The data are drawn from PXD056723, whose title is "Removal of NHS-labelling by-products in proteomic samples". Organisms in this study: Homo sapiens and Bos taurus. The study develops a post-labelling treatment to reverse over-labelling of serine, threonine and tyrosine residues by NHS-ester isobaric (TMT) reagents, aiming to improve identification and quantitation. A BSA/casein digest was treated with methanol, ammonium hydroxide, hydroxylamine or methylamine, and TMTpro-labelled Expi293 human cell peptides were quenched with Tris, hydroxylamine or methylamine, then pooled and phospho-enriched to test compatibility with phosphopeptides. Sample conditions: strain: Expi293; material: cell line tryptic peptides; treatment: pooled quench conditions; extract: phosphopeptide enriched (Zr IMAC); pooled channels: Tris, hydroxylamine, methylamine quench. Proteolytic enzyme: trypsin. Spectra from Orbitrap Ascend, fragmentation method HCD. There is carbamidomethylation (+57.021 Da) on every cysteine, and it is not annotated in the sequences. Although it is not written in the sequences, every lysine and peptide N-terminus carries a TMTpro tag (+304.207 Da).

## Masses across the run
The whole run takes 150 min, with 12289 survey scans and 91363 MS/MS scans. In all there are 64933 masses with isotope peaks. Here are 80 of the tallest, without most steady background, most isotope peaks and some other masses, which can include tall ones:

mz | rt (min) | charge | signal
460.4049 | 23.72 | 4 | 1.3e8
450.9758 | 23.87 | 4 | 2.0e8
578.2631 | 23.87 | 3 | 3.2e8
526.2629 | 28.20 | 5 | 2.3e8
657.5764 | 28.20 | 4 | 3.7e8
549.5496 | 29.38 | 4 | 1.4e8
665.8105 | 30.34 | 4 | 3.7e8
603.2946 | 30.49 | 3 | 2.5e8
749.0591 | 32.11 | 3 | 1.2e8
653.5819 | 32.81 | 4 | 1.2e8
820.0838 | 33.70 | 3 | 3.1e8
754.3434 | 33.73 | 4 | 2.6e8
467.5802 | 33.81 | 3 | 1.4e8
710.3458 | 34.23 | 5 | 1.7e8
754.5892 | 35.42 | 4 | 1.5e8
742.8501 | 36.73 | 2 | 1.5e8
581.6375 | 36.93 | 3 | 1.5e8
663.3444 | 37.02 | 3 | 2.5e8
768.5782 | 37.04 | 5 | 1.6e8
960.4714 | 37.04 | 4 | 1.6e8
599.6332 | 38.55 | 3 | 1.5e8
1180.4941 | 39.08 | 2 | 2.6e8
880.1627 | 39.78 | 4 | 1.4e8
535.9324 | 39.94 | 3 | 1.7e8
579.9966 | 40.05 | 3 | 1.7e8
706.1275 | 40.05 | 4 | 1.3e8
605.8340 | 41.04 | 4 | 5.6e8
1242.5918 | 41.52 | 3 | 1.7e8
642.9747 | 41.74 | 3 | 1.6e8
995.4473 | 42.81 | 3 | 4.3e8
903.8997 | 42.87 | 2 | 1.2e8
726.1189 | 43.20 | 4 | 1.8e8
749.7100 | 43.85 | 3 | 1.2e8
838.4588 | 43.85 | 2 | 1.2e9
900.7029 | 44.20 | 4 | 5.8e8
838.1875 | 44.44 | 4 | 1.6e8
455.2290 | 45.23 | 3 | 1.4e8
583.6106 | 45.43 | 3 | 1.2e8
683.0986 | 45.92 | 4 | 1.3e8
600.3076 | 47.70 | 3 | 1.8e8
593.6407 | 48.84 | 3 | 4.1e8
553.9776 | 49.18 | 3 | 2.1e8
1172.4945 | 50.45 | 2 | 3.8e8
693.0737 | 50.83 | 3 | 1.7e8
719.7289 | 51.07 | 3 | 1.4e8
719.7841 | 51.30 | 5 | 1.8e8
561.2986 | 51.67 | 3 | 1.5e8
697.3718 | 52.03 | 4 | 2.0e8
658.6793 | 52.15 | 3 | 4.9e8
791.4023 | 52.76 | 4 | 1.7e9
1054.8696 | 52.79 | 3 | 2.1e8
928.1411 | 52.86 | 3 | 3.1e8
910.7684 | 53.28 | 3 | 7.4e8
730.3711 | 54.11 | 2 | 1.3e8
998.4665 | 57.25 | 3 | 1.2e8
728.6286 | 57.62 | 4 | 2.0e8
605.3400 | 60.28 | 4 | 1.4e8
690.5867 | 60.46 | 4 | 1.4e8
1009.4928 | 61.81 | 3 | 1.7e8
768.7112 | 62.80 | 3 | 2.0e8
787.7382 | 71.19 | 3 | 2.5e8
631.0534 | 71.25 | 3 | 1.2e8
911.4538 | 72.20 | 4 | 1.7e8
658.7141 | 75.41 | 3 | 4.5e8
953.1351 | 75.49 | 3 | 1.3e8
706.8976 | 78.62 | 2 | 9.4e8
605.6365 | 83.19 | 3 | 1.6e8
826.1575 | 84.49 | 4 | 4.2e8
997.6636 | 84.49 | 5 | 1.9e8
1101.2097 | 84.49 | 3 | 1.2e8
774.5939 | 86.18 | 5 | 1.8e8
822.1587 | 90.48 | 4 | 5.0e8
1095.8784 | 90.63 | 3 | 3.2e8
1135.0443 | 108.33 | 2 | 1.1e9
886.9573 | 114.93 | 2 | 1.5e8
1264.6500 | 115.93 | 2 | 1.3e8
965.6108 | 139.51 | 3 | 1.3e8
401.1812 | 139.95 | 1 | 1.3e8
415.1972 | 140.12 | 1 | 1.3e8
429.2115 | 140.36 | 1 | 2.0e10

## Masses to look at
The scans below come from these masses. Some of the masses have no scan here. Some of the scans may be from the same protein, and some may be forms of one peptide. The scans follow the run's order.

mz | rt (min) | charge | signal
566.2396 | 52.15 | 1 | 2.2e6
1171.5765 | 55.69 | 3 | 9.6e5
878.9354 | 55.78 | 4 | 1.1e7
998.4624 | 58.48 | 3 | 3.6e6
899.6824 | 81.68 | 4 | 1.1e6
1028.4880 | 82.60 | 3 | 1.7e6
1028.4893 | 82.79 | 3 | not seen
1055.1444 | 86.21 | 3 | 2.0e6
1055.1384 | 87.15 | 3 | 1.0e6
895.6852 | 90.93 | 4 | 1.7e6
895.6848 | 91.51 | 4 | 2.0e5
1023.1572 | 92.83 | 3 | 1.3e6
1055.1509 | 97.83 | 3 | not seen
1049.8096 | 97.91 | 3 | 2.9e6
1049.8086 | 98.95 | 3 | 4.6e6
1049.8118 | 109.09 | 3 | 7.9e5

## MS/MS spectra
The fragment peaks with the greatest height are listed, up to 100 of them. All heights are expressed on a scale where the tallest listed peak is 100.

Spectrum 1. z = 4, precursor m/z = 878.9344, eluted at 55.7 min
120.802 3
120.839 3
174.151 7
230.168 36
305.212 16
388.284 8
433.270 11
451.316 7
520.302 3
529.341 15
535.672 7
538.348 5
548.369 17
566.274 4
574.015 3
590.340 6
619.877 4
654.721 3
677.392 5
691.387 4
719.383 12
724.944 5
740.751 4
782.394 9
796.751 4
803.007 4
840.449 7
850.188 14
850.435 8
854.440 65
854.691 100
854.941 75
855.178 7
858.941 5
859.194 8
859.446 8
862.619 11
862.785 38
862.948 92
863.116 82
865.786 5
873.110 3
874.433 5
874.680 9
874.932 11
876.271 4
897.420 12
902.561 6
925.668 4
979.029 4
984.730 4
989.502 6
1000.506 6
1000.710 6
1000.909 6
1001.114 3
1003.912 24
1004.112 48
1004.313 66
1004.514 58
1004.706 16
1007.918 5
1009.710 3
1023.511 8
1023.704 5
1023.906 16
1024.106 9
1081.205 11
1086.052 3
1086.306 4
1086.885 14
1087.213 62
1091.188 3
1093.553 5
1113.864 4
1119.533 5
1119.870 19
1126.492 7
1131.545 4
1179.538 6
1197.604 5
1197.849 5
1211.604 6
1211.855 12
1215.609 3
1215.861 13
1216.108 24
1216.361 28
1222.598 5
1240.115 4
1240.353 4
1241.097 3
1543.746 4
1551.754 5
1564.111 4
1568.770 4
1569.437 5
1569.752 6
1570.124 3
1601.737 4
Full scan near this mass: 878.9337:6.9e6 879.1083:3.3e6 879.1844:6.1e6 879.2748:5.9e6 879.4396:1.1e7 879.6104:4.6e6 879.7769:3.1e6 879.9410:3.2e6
Annotation:
mz,ion
451.316,y(1)
538.348,y(2)
529.341,y(4)++
803.007,y(6)++
535.672,y(6)+++
574.015,y(7)+++
654.721,y(9)+++
740.751,y(11)+++
433.270,b(1)
520.302,b(2)
782.394,b(4)
897.420,b(5)
1126.492,b(7)
1179.538,b(15)-H3PO4++
854.440,parent-H3PO4++++
874.433,parent-H2O++++
874.680,parent-NH3++++
305.212,cleaved tag
854.691,parent-H3PO4++++ isotope
854.941,parent-H3PO4++++ 2nd isotope
874.932,parent-NH3++++ isotope
Interpretation: QSFDDNDS[Phospho]EELEDKDSKSK
Assignment confidence: 0.90
From: Eukaryotic translation initiation factor 5B (EIF5B, O60841)

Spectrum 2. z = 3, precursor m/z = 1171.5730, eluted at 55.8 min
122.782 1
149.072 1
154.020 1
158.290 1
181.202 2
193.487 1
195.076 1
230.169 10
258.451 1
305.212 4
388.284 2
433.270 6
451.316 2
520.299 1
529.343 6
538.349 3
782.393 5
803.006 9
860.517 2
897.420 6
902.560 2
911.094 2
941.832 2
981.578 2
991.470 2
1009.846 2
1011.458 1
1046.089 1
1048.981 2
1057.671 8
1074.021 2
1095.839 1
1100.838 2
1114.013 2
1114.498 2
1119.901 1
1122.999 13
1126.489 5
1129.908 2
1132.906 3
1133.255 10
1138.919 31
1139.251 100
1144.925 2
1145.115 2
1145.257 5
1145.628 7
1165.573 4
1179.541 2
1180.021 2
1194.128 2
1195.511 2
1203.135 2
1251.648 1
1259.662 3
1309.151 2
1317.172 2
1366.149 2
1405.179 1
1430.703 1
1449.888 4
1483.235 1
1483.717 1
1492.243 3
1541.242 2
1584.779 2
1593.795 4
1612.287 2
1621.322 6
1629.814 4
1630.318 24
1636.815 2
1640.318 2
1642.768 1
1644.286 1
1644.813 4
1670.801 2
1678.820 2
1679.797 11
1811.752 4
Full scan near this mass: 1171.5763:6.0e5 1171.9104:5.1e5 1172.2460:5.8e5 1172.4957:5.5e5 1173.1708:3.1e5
Same neutral mass as scan 1, at another charge and at about the same time. Recurring here: scan 1's b(2), b(4), b(5), b(7), y(1), y(2), y(4)++ and y(6)++.
Annotation:
mz,ion
451.316,y(1)
538.349,y(2)
1057.671,y(4)
529.343,y(4)++
803.006,y(6)++
860.517,y(7)++
981.578,y(9)++
1046.089,y(10)++
1194.128,y(12)++
433.270,b(1)
520.299,b(2)
782.393,b(4)
897.420,b(5)
1011.458,b(6)
1126.489,b(7)
1259.662,y(14)-H3PO4++
1317.172,y(15)-H3PO4++
1195.511,b(8)-H3PO4
1179.541,b(15)-H3PO4++
1138.919,parent-H3PO4+++
1165.573,parent-H2O+++
305.212,cleaved tag
1139.251,parent-H3PO4+++ isotope
Interpretation: QSFDDNDS[Phospho]EELEDKDSKSK
Assignment confidence: 0.99
From: Eukaryotic translation initiation factor 5B (EIF5B, O60841)

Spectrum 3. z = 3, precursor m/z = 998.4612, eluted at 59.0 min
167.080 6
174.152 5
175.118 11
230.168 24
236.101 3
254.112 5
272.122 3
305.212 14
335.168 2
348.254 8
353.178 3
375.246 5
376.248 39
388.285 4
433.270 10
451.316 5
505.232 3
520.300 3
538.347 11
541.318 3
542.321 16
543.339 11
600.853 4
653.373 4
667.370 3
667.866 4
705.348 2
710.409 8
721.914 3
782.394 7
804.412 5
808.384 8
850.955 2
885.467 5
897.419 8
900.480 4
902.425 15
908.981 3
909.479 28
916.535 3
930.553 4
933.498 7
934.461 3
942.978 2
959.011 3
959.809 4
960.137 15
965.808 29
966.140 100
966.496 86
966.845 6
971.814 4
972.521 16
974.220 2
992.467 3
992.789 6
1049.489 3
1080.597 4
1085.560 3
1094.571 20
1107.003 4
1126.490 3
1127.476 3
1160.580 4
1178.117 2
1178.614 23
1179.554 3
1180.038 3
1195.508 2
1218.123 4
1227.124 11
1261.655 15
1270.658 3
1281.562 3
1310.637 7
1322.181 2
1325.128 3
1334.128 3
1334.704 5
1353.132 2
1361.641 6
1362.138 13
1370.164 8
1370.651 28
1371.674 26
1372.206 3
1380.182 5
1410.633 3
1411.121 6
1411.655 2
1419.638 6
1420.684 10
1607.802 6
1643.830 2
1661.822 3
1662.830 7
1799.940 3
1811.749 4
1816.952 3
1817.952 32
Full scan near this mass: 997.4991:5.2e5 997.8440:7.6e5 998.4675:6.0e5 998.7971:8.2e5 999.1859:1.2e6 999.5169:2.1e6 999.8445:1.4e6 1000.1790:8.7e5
Compared with scan 2, this peptide measures about 519.34 Da lighter. Recurring here: that scan's b(1), b(2), b(4), b(5), b(7), y(1) and y(2). Moved by the same mass, divided by the ion's charge: that scan's y(6)++ to 543.339 (y(4)++ here), y(7)++ to 600.853 (y(5)++ here), y(9)++ to 721.914 (y(7)++ here), y(12)++ to 934.461 (y(10)++ here).
Annotation:
mz,ion
451.316,y(1)
538.347,y(2)
653.373,y(3)
543.339,y(4)++
600.853,y(5)++
721.914,y(7)++
850.955,y(9)++
934.461,y(10)++
433.270,b(1)
520.300,b(2)
667.370,b(3)
782.394,b(4)
897.419,b(5)
1126.490,b(7)
885.467,y(10)-H3PO4++
942.978,y(11)-H3PO4++
1195.508,b(8)-H3PO4
965.808,parent-H3PO4+++
992.467,parent-H2O+++
992.789,parent-NH3+++
305.212,cleaved tag
Interpretation: QSFDDNDS[Phospho]EELEDKDSK
Assignment confidence: 0.90
From: Eukaryotic translation initiation factor 5B (EIF5B, O60841)

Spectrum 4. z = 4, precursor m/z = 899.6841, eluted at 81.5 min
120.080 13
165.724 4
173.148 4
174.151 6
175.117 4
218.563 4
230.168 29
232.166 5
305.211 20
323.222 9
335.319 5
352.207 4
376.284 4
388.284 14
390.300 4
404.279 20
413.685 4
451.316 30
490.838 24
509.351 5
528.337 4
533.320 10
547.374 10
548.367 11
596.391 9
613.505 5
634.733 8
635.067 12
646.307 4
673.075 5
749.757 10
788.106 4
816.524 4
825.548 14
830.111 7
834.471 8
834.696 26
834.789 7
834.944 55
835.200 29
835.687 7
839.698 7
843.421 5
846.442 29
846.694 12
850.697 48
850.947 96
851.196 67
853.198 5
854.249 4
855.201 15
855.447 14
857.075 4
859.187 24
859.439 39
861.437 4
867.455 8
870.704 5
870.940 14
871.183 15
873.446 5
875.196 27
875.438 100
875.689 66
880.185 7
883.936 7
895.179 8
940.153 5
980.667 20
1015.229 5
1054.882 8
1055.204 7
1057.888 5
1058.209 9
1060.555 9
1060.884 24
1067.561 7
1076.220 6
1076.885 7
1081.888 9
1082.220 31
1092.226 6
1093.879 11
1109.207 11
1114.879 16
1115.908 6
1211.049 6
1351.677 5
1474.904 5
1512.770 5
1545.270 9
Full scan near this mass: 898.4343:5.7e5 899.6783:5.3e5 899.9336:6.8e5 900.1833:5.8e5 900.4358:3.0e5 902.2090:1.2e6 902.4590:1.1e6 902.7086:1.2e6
Annotation:
mz,ion
451.316,y(1)
980.667,y(3)
490.838,y(3)++
547.374,y(4)++
509.351,y(5)+++
596.391,y(7)+++
634.733,y(8)+++
673.075,y(9)+++
749.757,y(11)+++
788.106,y(12)+++
404.279,b(1)
533.320,b(2)
843.421,b(4)
376.284,a(1)
875.196,parent-H3PO4++++
895.179,parent-H2O++++
120.080,immonium F
305.211,cleaved tag
635.067,y(8)+++ isotope
Interpretation: VEM[Oxidation]YS[Phospho]GS[Phospho]DDDDDFNKLPKK
Assignment confidence: 0.85
Competing matches: VEM[Oxidation]Y[Phospho]S[Phospho]GSDDDDDFNKLPKK (0.05); VEM[Oxidation]Y[Phospho]SGS[Phospho]DDDDDFNKLPKK (0.05)
These differ only in where the modification sits.
From: Eukaryotic translation initiation factor 5B (EIF5B, O60841)

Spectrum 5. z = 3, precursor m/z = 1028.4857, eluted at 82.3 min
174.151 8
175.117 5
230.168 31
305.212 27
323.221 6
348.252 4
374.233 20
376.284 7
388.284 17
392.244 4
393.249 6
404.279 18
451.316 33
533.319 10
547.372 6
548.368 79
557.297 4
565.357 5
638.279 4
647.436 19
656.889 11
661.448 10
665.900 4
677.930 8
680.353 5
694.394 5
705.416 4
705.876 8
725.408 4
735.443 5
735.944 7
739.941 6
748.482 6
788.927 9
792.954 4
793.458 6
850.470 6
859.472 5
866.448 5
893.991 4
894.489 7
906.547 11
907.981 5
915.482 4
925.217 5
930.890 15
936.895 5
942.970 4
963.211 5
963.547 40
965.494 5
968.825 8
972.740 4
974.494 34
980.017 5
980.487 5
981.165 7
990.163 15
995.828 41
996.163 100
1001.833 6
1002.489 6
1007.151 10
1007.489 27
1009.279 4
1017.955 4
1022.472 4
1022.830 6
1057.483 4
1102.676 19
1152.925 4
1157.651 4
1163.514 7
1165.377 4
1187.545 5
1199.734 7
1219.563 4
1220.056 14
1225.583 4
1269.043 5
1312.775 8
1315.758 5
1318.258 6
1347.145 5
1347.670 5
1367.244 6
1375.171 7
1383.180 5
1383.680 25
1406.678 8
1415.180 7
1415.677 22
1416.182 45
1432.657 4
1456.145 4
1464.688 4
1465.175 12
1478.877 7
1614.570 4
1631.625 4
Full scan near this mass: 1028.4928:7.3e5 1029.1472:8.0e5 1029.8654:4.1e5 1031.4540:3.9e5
Against scan 4, the neutral mass is about 512.27 Da lighter. The peaks in common include scan 4's b(1), b(2) and y(1).
Annotation:
mz,ion
451.316,y(1)
548.368,y(2)
661.448,y(3)
547.372,y(4)++
677.930,y(6)++
735.443,y(7)++
792.954,y(8)++
850.470,y(9)++
907.981,y(10)++
965.494,y(11)++
404.279,b(1)
533.319,b(2)
680.353,b(3)
1614.570,b(11)
1631.625,b(12)-H3PO4
1219.563,b(16)-H3PO4++
376.284,a(1)
995.828,parent-H3PO4+++
1007.151,parent-CH4SO+++
1022.472,parent-H2O+++
305.212,cleaved tag
735.944,y(7)++ isotope
793.458,y(8)++ isotope
996.163,parent-H3PO4+++ isotope
1007.489,parent-CH4SO+++ isotope
Interpretation: VEM[Oxidation]YS[Phospho]GSDDDDDFNKLPK
Assignment confidence: 0.50
Competing matches: VEM[Oxidation]Y[Phospho]SGSDDDDDFNKLPK (0.35); VEM[Oxidation]YSGS[Phospho]DDDDDFNKLPK (0.15)
These differ only in where the modification sits.
From: Eukaryotic translation initiation factor 5B (EIF5B, O60841)

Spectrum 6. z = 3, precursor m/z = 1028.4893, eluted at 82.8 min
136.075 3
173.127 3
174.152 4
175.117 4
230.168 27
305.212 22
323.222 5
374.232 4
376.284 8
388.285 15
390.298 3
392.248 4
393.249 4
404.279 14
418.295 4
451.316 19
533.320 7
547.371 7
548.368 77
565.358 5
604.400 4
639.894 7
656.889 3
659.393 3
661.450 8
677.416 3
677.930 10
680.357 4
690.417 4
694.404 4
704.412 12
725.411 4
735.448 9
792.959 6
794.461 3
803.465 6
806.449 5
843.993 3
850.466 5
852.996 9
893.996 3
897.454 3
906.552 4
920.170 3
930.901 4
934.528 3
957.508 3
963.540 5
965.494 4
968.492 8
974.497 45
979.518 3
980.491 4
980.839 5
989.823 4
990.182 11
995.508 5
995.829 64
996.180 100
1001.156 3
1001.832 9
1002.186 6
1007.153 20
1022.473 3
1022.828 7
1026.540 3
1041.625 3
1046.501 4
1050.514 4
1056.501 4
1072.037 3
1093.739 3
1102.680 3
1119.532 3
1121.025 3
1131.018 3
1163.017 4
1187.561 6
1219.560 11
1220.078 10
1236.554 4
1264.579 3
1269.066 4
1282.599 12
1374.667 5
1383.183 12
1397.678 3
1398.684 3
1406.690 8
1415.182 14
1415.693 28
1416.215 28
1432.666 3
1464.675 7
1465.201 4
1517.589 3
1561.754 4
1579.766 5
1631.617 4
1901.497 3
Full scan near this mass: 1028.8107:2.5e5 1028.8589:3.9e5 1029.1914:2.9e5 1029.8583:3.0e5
Against scan 4, this peptide measures about 512.26 Da lighter. The peaks in common include that scan's b(1), b(2) and y(1).
Annotation:
mz,ion
451.316,y(1)
548.368,y(2)
661.450,y(3)
1093.739,y(4)
547.371,y(4)++
604.400,y(5)++
677.930,y(6)++
735.448,y(7)++
792.959,y(8)++
850.466,y(9)++
965.494,y(11)++
1121.025,y(14)++
404.279,b(1)
533.320,b(2)
680.357,b(3)
1072.037,y(14)-H3PO4++
1056.501,b(7)-H3PO4
1631.617,b(12)-H3PO4
1163.017,b(15)-H3PO4++
1219.560,b(16)-H3PO4++
376.284,a(1)
995.829,parent-H3PO4+++
1007.153,parent-CH4SO+++
1022.473,parent-H2O+++
136.075,immonium Y
305.212,cleaved tag
Interpretation: VEM[Oxidation]YS[Phospho]GSDDDDDFNKLPK
Assignment confidence: 0.60
Competing matches: VEM[Oxidation]YSGS[Phospho]DDDDDFNKLPK (0.40)
These differ only in where the modification sits.
From: Eukaryotic translation initiation factor 5B (EIF5B, O60841)

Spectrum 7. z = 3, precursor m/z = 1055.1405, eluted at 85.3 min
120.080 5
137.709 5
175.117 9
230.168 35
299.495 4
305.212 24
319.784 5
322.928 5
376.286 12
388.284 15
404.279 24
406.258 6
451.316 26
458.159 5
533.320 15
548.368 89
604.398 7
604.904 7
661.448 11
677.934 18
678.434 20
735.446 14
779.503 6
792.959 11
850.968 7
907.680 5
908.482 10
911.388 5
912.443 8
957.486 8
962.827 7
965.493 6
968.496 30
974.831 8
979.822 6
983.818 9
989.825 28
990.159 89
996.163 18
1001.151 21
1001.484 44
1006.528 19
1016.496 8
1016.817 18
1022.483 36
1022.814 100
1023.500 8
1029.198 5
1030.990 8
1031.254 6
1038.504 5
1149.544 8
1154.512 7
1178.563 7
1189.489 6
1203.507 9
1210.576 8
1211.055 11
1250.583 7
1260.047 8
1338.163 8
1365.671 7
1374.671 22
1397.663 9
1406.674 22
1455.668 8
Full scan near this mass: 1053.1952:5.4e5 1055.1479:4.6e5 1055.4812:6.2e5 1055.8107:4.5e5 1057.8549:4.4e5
Relative to scan 4, this peptide measures about 432.31 Da lighter. Shared peaks include scan 4's b(1), b(2) and y(1). Moved by the same mass: scan 4's y(3) to 548.368 (y(2) here).
Annotation:
mz,ion
451.316,y(1)
548.368,y(2)
661.448,y(3)
604.398,y(5)++
677.934,y(6)++
735.446,y(7)++
792.959,y(8)++
965.493,y(11)++
404.279,b(1)
533.320,b(2)
912.443,b(5)-H3PO4
376.286,a(1)
1022.483,parent-H3PO4+++
120.080,immonium F
305.212,cleaved tag
604.904,y(5)++ isotope
678.434,y(6)++ isotope
1022.814,parent-H3PO4+++ isotope
Interpretation: VEM[Oxidation]YS[Phospho]GS[Phospho]DDDDDFNKLPK
Assignment confidence: 0.85
Competing matches: VEM[Oxidation]Y[Phospho]S[Phospho]GSDDDDDFNKLPK (0.10); VEM[Oxidation]Y[Phospho]SGS[Phospho]DDDDDFNKLPK (0.05)
These differ only in where the modification sits.
From: Eukaryotic translation initiation factor 5B (EIF5B, O60841)

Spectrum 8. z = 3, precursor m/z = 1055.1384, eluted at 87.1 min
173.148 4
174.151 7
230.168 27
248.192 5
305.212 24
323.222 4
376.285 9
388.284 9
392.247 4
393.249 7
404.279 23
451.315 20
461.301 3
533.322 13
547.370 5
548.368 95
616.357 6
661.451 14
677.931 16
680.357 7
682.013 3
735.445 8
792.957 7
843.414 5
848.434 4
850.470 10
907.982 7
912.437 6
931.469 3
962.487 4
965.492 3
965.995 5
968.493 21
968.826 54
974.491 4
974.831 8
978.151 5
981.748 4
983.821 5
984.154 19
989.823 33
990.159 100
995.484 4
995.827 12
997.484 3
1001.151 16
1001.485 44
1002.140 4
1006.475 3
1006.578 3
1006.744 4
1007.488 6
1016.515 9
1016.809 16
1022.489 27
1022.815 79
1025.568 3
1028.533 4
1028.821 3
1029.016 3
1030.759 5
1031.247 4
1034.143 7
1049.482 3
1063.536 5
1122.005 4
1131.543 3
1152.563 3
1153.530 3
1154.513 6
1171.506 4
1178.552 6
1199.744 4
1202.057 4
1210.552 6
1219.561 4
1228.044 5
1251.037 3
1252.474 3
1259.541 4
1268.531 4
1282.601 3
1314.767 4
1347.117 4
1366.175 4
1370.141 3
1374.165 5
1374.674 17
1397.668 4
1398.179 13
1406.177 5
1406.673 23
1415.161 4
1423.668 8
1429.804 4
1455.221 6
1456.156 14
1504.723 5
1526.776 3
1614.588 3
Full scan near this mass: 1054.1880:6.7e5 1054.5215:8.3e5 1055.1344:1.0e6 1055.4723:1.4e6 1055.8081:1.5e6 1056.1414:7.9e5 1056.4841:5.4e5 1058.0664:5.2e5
Same precursor as scan 7, but 2 min later. Recurring here: that scan's b(2), y(1), y(2), y(3), y(6)++, y(7)++, y(8)++ and y(11)++.
Annotation:
mz,ion
451.315,y(1)
548.368,y(2)
661.451,y(3)
677.931,y(6)++
735.445,y(7)++
792.957,y(8)++
850.470,y(9)++
907.982,y(10)++
965.492,y(11)++
404.279,b(1)
533.322,b(2)
680.357,b(3)
843.414,b(4)
616.357,b(3)-CH4SO
912.437,b(5)-H3PO4
1259.541,b(16)-H3PO4++
376.285,a(1)
1022.489,parent-H3PO4+++
305.212,cleaved tag
965.995,y(11)++ isotope
1022.815,parent-H3PO4+++ isotope
Interpretation: VEM[Oxidation]YS[Phospho]GS[Phospho]DDDDDFNKLPK
Assignment confidence: 0.99
From: Eukaryotic translation initiation factor 5B (EIF5B, O60841)

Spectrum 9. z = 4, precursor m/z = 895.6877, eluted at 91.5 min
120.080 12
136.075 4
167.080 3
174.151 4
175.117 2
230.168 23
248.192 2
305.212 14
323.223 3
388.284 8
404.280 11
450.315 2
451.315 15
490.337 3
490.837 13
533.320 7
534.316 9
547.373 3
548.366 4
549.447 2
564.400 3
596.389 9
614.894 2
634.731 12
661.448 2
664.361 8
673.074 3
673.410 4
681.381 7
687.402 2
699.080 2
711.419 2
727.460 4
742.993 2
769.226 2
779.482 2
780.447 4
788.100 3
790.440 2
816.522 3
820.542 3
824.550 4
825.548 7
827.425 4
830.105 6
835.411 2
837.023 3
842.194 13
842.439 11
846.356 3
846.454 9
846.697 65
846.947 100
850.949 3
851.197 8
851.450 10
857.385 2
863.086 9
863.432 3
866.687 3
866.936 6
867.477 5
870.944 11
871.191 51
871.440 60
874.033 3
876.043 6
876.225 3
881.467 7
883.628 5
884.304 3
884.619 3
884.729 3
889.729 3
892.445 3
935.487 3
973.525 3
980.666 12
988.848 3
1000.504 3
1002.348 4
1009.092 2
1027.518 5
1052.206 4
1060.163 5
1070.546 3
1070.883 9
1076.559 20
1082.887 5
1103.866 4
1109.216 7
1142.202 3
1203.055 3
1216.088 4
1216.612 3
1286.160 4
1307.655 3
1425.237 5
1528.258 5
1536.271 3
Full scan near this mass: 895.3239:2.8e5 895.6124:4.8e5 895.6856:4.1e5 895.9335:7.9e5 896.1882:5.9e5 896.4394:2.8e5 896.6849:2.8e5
Compared with scan 4, the neutral mass is about 15.99 Da lighter. Recurring here: scan 4's y(1), y(3), y(3)++, y(4)++, y(7)+++, y(8)+++, y(9)+++ and y(12)+++. Shifted by that mass: that scan's b(4) to 827.425.
Annotation:
mz,ion
451.315,y(1)
980.666,y(3)
490.837,y(3)++
547.373,y(4)++
820.542,y(6)++
596.389,y(7)+++
634.731,y(8)+++
673.074,y(9)+++
711.419,y(10)+++
788.100,y(12)+++
404.280,b(1)
533.320,b(2)
664.361,b(3)
827.425,b(4)
871.191,parent-H3PO4++++
120.080,immonium F
136.075,immonium Y
305.212,cleaved tag
673.410,y(9)+++ isotope
871.440,parent-H3PO4++++ isotope
Interpretation: VEMYS[Phospho]GS[Phospho]DDDDDFNKLPKK
Assignment confidence: 0.85
Competing matches: VEMY[Phospho]S[Phospho]GSDDDDDFNKLPKK (0.05); VEMY[Phospho]SGS[Phospho]DDDDDFNKLPKK (0.05)
These differ only in where the modification sits.
From: Eukaryotic translation initiation factor 5B (EIF5B, O60841)

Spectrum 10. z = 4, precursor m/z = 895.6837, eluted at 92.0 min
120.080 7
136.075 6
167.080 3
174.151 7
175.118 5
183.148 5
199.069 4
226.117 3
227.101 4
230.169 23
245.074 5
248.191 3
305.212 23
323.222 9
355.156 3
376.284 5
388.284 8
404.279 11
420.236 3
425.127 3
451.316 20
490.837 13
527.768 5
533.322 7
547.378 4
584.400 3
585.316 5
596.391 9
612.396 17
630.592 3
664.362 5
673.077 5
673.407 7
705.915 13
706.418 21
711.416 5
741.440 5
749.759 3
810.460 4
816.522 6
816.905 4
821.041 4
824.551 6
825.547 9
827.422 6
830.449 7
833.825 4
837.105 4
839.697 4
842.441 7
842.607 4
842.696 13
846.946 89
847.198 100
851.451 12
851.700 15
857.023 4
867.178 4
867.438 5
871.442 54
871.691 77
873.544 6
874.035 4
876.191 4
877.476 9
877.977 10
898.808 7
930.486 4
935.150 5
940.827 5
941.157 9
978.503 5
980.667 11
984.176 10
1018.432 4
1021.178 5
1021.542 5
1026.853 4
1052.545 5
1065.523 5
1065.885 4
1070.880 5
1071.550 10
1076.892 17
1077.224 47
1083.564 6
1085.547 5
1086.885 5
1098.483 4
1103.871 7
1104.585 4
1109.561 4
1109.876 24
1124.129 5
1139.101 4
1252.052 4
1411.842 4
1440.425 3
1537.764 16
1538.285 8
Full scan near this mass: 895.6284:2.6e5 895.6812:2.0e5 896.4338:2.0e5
The same precursor as scan 9. Shared peaks include scan 9's b(4), y(1), y(3), y(3)++, y(4)++, y(7)+++, y(9)+++ and y(10)+++.
Annotation:
mz,ion
451.316,y(1)
980.667,y(3)
490.837,y(3)++
547.378,y(4)++
596.391,y(7)+++
673.077,y(9)+++
711.416,y(10)+++
1124.129,y(11)++
749.759,y(11)+++
404.279,b(1)
533.322,b(2)
664.362,b(3)
827.422,b(4)
376.284,a(1)
120.080,immonium F
136.075,immonium Y
305.212,cleaved tag
673.407,y(9)+++ isotope
Interpretation: VEMYS[Phospho]GS[Phospho]DDDDDFNKLPKK
Assignment confidence: 0.85
From: Eukaryotic translation initiation factor 5B (EIF5B, O60841)

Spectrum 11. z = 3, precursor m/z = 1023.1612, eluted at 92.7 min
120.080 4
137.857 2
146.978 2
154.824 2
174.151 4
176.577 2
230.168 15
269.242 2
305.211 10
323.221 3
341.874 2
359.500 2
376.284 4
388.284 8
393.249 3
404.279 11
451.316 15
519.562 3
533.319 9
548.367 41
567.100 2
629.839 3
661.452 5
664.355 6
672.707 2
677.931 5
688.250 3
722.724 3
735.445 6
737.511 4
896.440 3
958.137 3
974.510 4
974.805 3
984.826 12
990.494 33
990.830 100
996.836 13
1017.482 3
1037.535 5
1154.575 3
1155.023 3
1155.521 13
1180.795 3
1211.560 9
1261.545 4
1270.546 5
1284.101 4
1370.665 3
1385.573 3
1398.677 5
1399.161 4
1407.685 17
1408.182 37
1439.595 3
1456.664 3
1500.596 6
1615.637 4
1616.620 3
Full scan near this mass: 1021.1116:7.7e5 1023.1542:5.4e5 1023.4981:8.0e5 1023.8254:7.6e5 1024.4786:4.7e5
Against scan 8, the neutral mass is about 95.93 Da lighter. Shared peaks include scan 8's b(1), b(2), y(1), y(2), y(3), y(6)++ and y(7)++.
Annotation:
mz,ion
451.316,y(1)
548.367,y(2)
661.452,y(3)
677.931,y(6)++
735.445,y(7)++
404.279,b(1)
533.319,b(2)
664.355,b(3)
896.440,b(5)-H3PO4
1155.521,b(8)-H3PO4
1270.546,b(9)-H3PO4
1385.573,b(10)-H3PO4
1500.596,b(11)-H3PO4
1615.637,b(12)-H3PO4
1155.023,b(15)-H3PO4++
1211.560,b(16)-H3PO4++
376.284,a(1)
990.494,parent-H3PO4+++
1017.482,parent-NH3+++
120.080,immonium F
305.211,cleaved tag
990.830,parent-H3PO4+++ isotope
Interpretation: VEMYS[Phospho]GSDDDDDFNKLPK
Assignment confidence: 0.80
Competing matches: VEMYSGS[Phospho]DDDDDFNKLPK (0.20)
These differ only in where the modification sits.
From: Eukaryotic translation initiation factor 5B (EIF5B, O60841)

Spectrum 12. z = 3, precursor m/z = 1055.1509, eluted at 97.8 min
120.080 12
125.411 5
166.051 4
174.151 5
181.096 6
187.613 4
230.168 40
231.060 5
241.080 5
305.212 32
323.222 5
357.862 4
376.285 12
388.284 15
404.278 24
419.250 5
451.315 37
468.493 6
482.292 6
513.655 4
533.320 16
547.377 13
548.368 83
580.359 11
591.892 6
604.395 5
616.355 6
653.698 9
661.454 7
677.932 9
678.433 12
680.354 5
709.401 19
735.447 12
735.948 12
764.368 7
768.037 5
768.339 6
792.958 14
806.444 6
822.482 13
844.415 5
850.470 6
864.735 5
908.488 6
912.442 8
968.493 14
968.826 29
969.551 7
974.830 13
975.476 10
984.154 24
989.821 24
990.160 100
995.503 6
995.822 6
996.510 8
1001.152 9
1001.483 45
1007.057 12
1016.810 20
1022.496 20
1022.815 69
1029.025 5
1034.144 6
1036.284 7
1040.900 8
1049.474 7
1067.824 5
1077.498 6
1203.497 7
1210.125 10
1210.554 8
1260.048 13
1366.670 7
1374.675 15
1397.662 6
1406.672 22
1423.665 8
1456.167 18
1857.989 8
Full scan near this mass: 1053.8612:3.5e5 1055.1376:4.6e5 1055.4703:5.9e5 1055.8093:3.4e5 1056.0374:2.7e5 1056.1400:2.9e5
The same precursor as scan 7, but 13 min later. Recurring here: that scan's b(2), y(1), y(2), y(3), y(5)++, y(6)++, y(7)++ and y(8)++.
Annotation:
mz,ion
451.315,y(1)
548.368,y(2)
661.454,y(3)
547.377,y(4)++
604.395,y(5)++
677.932,y(6)++
735.447,y(7)++
792.958,y(8)++
850.470,y(9)++
1077.498,y(13)++
404.278,b(1)
533.320,b(2)
680.354,b(3)
616.355,b(3)-CH4SO
912.442,b(5)-H3PO4
376.285,a(1)
1049.474,parent-NH3+++
120.080,immonium F
305.212,cleaved tag
678.433,y(6)++ isotope
735.948,y(7)++ isotope
Interpretation: VEM[Oxidation]YS[Phospho]GS[Phospho]DDDDDFNKLPK
Assignment confidence: 0.90
From: Eukaryotic translation initiation factor 5B (EIF5B, O60841)

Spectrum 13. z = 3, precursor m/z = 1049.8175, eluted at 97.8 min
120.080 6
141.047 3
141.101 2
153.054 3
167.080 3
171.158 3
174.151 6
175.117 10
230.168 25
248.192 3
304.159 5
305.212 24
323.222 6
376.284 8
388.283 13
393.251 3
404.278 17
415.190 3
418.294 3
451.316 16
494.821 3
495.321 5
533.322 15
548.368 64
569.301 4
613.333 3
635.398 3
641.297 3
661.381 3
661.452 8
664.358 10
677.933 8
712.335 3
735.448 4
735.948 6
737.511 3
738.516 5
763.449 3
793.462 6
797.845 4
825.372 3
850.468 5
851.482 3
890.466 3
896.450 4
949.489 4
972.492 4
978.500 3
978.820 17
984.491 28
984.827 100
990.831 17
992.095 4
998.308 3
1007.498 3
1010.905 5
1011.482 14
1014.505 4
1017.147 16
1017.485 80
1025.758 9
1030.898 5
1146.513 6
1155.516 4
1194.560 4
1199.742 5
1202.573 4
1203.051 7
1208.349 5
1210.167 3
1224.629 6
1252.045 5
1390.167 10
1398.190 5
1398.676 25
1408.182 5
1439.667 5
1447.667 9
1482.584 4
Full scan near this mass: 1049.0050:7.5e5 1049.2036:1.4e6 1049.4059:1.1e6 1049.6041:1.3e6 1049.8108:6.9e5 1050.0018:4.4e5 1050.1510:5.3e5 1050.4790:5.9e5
Against scan 8, the neutral mass is about 15.96 Da lighter. Shared peaks include scan 8's b(1), b(2), y(1), y(2), y(3), y(6)++, y(7)++ and y(9)++.
Annotation:
mz,ion
451.316,y(1)
548.368,y(2)
661.452,y(3)
677.933,y(6)++
735.448,y(7)++
850.468,y(9)++
404.278,b(1)
533.322,b(2)
664.358,b(3)
896.450,b(5)-H3PO4
376.284,a(1)
1017.147,parent-H3PO4+++
120.080,immonium F
305.212,cleaved tag
735.948,y(7)++ isotope
Interpretation: VEMYS[Phospho]GS[Phospho]DDDDDFNKLPK
Assignment confidence: 0.85
Competing matches: VEMY[Phospho]S[Phospho]GSDDDDDFNKLPK (0.05); VEMY[Phospho]SGS[Phospho]DDDDDFNKLPK (0.05)
These differ only in where the modification sits.
From: Eukaryotic translation initiation factor 5B (EIF5B, O60841)

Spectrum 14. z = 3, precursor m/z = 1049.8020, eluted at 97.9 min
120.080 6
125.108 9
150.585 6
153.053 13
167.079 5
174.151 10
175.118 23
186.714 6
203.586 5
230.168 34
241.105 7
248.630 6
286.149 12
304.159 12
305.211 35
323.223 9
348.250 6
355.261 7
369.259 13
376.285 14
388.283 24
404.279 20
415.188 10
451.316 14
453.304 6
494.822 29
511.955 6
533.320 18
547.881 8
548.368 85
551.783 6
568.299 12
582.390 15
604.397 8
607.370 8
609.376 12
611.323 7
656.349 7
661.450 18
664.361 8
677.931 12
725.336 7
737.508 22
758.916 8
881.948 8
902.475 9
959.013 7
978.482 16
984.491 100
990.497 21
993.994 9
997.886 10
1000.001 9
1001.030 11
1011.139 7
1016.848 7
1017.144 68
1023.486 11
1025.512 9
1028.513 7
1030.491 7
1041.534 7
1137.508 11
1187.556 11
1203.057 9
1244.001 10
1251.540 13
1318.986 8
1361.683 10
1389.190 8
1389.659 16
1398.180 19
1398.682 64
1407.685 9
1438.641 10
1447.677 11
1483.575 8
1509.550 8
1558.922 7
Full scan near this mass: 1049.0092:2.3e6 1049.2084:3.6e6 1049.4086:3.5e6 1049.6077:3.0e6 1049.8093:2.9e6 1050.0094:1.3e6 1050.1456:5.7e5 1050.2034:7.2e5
The same precursor as scan 13 and at about the same time. Shared peaks include scan 13's b(1), b(2), b(3), y(1), y(2), y(3) and y(6)++.
Annotation:
mz,ion
451.316,y(1)
548.368,y(2)
661.450,y(3)
604.397,y(5)++
677.931,y(6)++
404.279,b(1)
533.320,b(2)
664.361,b(3)
1000.001,y(12)-H3PO4++
1028.513,y(13)-H3PO4++
1251.540,b(16)-H3PO4++
376.285,a(1)
1017.144,parent-H3PO4+++
120.080,immonium F
305.211,cleaved tag
Interpretation: VEMYS[Phospho]GS[Phospho]DDDDDFNKLPK
Assignment confidence: 0.70
Competing matches: VEMY[Phospho]SGS[Phospho]DDDDDFNKLPK (0.20); VEMY[Phospho]S[Phospho]GSDDDDDFNKLPK (0.05)
These differ only in where the modification sits.
From: Eukaryotic translation initiation factor 5B (EIF5B, O60841)

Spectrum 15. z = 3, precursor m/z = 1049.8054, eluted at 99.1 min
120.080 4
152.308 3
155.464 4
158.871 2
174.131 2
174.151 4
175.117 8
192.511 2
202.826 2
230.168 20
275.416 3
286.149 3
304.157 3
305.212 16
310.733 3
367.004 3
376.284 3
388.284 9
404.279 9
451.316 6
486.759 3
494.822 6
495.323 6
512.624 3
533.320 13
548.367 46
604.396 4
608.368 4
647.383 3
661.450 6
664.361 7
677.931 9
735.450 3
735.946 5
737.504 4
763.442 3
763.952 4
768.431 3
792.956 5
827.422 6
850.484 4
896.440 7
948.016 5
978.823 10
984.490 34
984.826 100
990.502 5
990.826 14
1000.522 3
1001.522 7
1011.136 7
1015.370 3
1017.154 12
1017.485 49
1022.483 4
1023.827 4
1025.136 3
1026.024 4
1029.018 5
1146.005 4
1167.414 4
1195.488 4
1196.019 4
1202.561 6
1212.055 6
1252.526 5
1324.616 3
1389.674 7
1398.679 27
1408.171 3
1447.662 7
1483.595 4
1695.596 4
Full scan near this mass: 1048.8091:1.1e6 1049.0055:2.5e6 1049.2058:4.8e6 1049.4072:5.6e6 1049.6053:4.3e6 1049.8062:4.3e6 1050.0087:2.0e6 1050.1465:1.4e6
Same precursor as scan 13. Shared peaks include that scan's b(1), b(2), b(3), y(1), y(2), y(3), y(6)++ and y(7)++.
Annotation:
mz,ion
451.316,y(1)
548.367,y(2)
661.450,y(3)
604.396,y(5)++
677.931,y(6)++
735.450,y(7)++
792.956,y(8)++
404.279,b(1)
533.320,b(2)
664.361,b(3)
827.422,b(4)
896.440,b(5)-H3PO4
1695.596,b(12)-H3PO4
376.284,a(1)
1017.154,parent-H3PO4+++
120.080,immonium F
305.212,cleaved tag
735.946,y(7)++ isotope
Interpretation: VEMYS[Phospho]GS[Phospho]DDDDDFNKLPK
Assignment confidence: 0.99
From: Eukaryotic translation initiation factor 5B (EIF5B, O60841)

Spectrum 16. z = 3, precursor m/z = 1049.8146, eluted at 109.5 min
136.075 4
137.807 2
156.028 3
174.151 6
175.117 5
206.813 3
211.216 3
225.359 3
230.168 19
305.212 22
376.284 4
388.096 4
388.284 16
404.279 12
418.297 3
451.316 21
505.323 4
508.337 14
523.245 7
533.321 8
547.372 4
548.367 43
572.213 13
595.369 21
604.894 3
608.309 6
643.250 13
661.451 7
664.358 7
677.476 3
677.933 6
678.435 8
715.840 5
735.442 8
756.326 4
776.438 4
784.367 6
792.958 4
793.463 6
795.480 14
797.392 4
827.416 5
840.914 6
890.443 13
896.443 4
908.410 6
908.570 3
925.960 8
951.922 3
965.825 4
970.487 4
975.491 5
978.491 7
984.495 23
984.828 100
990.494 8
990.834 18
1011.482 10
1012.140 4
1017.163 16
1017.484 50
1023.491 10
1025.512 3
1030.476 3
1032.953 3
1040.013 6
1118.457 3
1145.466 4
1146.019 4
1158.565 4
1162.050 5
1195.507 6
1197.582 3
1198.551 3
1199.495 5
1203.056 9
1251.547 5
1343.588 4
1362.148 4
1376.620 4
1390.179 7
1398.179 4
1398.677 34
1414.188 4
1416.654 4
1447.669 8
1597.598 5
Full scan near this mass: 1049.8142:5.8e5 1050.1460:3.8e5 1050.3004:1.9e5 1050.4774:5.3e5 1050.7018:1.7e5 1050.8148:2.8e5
Same precursor as scan 13, but 12 min later. Shared peaks include that scan's b(1), b(2), b(3), y(1), y(2), y(3), y(6)++ and y(7)++.
Annotation:
mz,ion
451.316,y(1)
548.367,y(2)
661.451,y(3)
547.372,y(4)++
677.933,y(6)++
735.442,y(7)++
792.958,y(8)++
404.279,b(1)
533.321,b(2)
664.358,b(3)
827.416,b(4)
896.443,b(5)-H3PO4
1251.547,b(16)-H3PO4++
376.284,a(1)
505.323,a(2)
136.075,immonium Y
305.212,cleaved tag
678.435,y(6)++ isotope
793.463,y(8)++ isotope
Interpretation: VEMYS[Phospho]GS[Phospho]DDDDDFNKLPK
Assignment confidence: 0.98
From: Eukaryotic translation initiation factor 5B (EIF5B, O60841)

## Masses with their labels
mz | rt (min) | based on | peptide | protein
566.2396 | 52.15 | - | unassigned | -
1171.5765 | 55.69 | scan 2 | QSFDDNDS[Phospho]EELEDKDSKSK | EIF5B
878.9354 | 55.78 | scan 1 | QSFDDNDS[Phospho]EELEDKDSKSK | EIF5B
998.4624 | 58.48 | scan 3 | QSFDDNDS[Phospho]EELEDKDSK | EIF5B
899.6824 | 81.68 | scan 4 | VEM[Oxidation]YS[Phospho]GS[Phospho]DDDDDFNKLPKK (site uncertain) | EIF5B
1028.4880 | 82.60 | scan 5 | VEM[Oxidation]YS[Phospho]GSDDDDDFNKLPK (site uncertain) | EIF5B
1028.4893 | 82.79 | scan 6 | VEM[Oxidation]YS[Phospho]GSDDDDDFNKLPK (site uncertain) | EIF5B
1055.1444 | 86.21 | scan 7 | VEM[Oxidation]YS[Phospho]GS[Phospho]DDDDDFNKLPK (site uncertain) | EIF5B
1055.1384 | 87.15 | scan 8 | VEM[Oxidation]YS[Phospho]GS[Phospho]DDDDDFNKLPK | EIF5B
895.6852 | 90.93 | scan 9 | VEMYS[Phospho]GS[Phospho]DDDDDFNKLPKK (site uncertain) | EIF5B
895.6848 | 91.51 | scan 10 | VEMYS[Phospho]GS[Phospho]DDDDDFNKLPKK | EIF5B
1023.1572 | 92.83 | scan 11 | VEMYS[Phospho]GSDDDDDFNKLPK (site uncertain) | EIF5B
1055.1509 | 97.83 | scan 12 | VEM[Oxidation]YS[Phospho]GS[Phospho]DDDDDFNKLPK | EIF5B
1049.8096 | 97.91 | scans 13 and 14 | VEMYS[Phospho]GS[Phospho]DDDDDFNKLPK (site uncertain) | EIF5B
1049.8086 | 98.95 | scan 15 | VEMYS[Phospho]GS[Phospho]DDDDDFNKLPK | EIF5B
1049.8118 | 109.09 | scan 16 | VEMYS[Phospho]GS[Phospho]DDDDDFNKLPK | EIF5B

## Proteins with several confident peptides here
- Scans 1, 2, 3, 4, 5, 6, 7, 8, 9, 10, 11, 12, 13, 14, 15 and 16: 4 peptides of Eukaryotic translation initiation factor 5B (EIF5B, O60841). These scans cover residues 106-124 and 131-149 of its 1220 residues.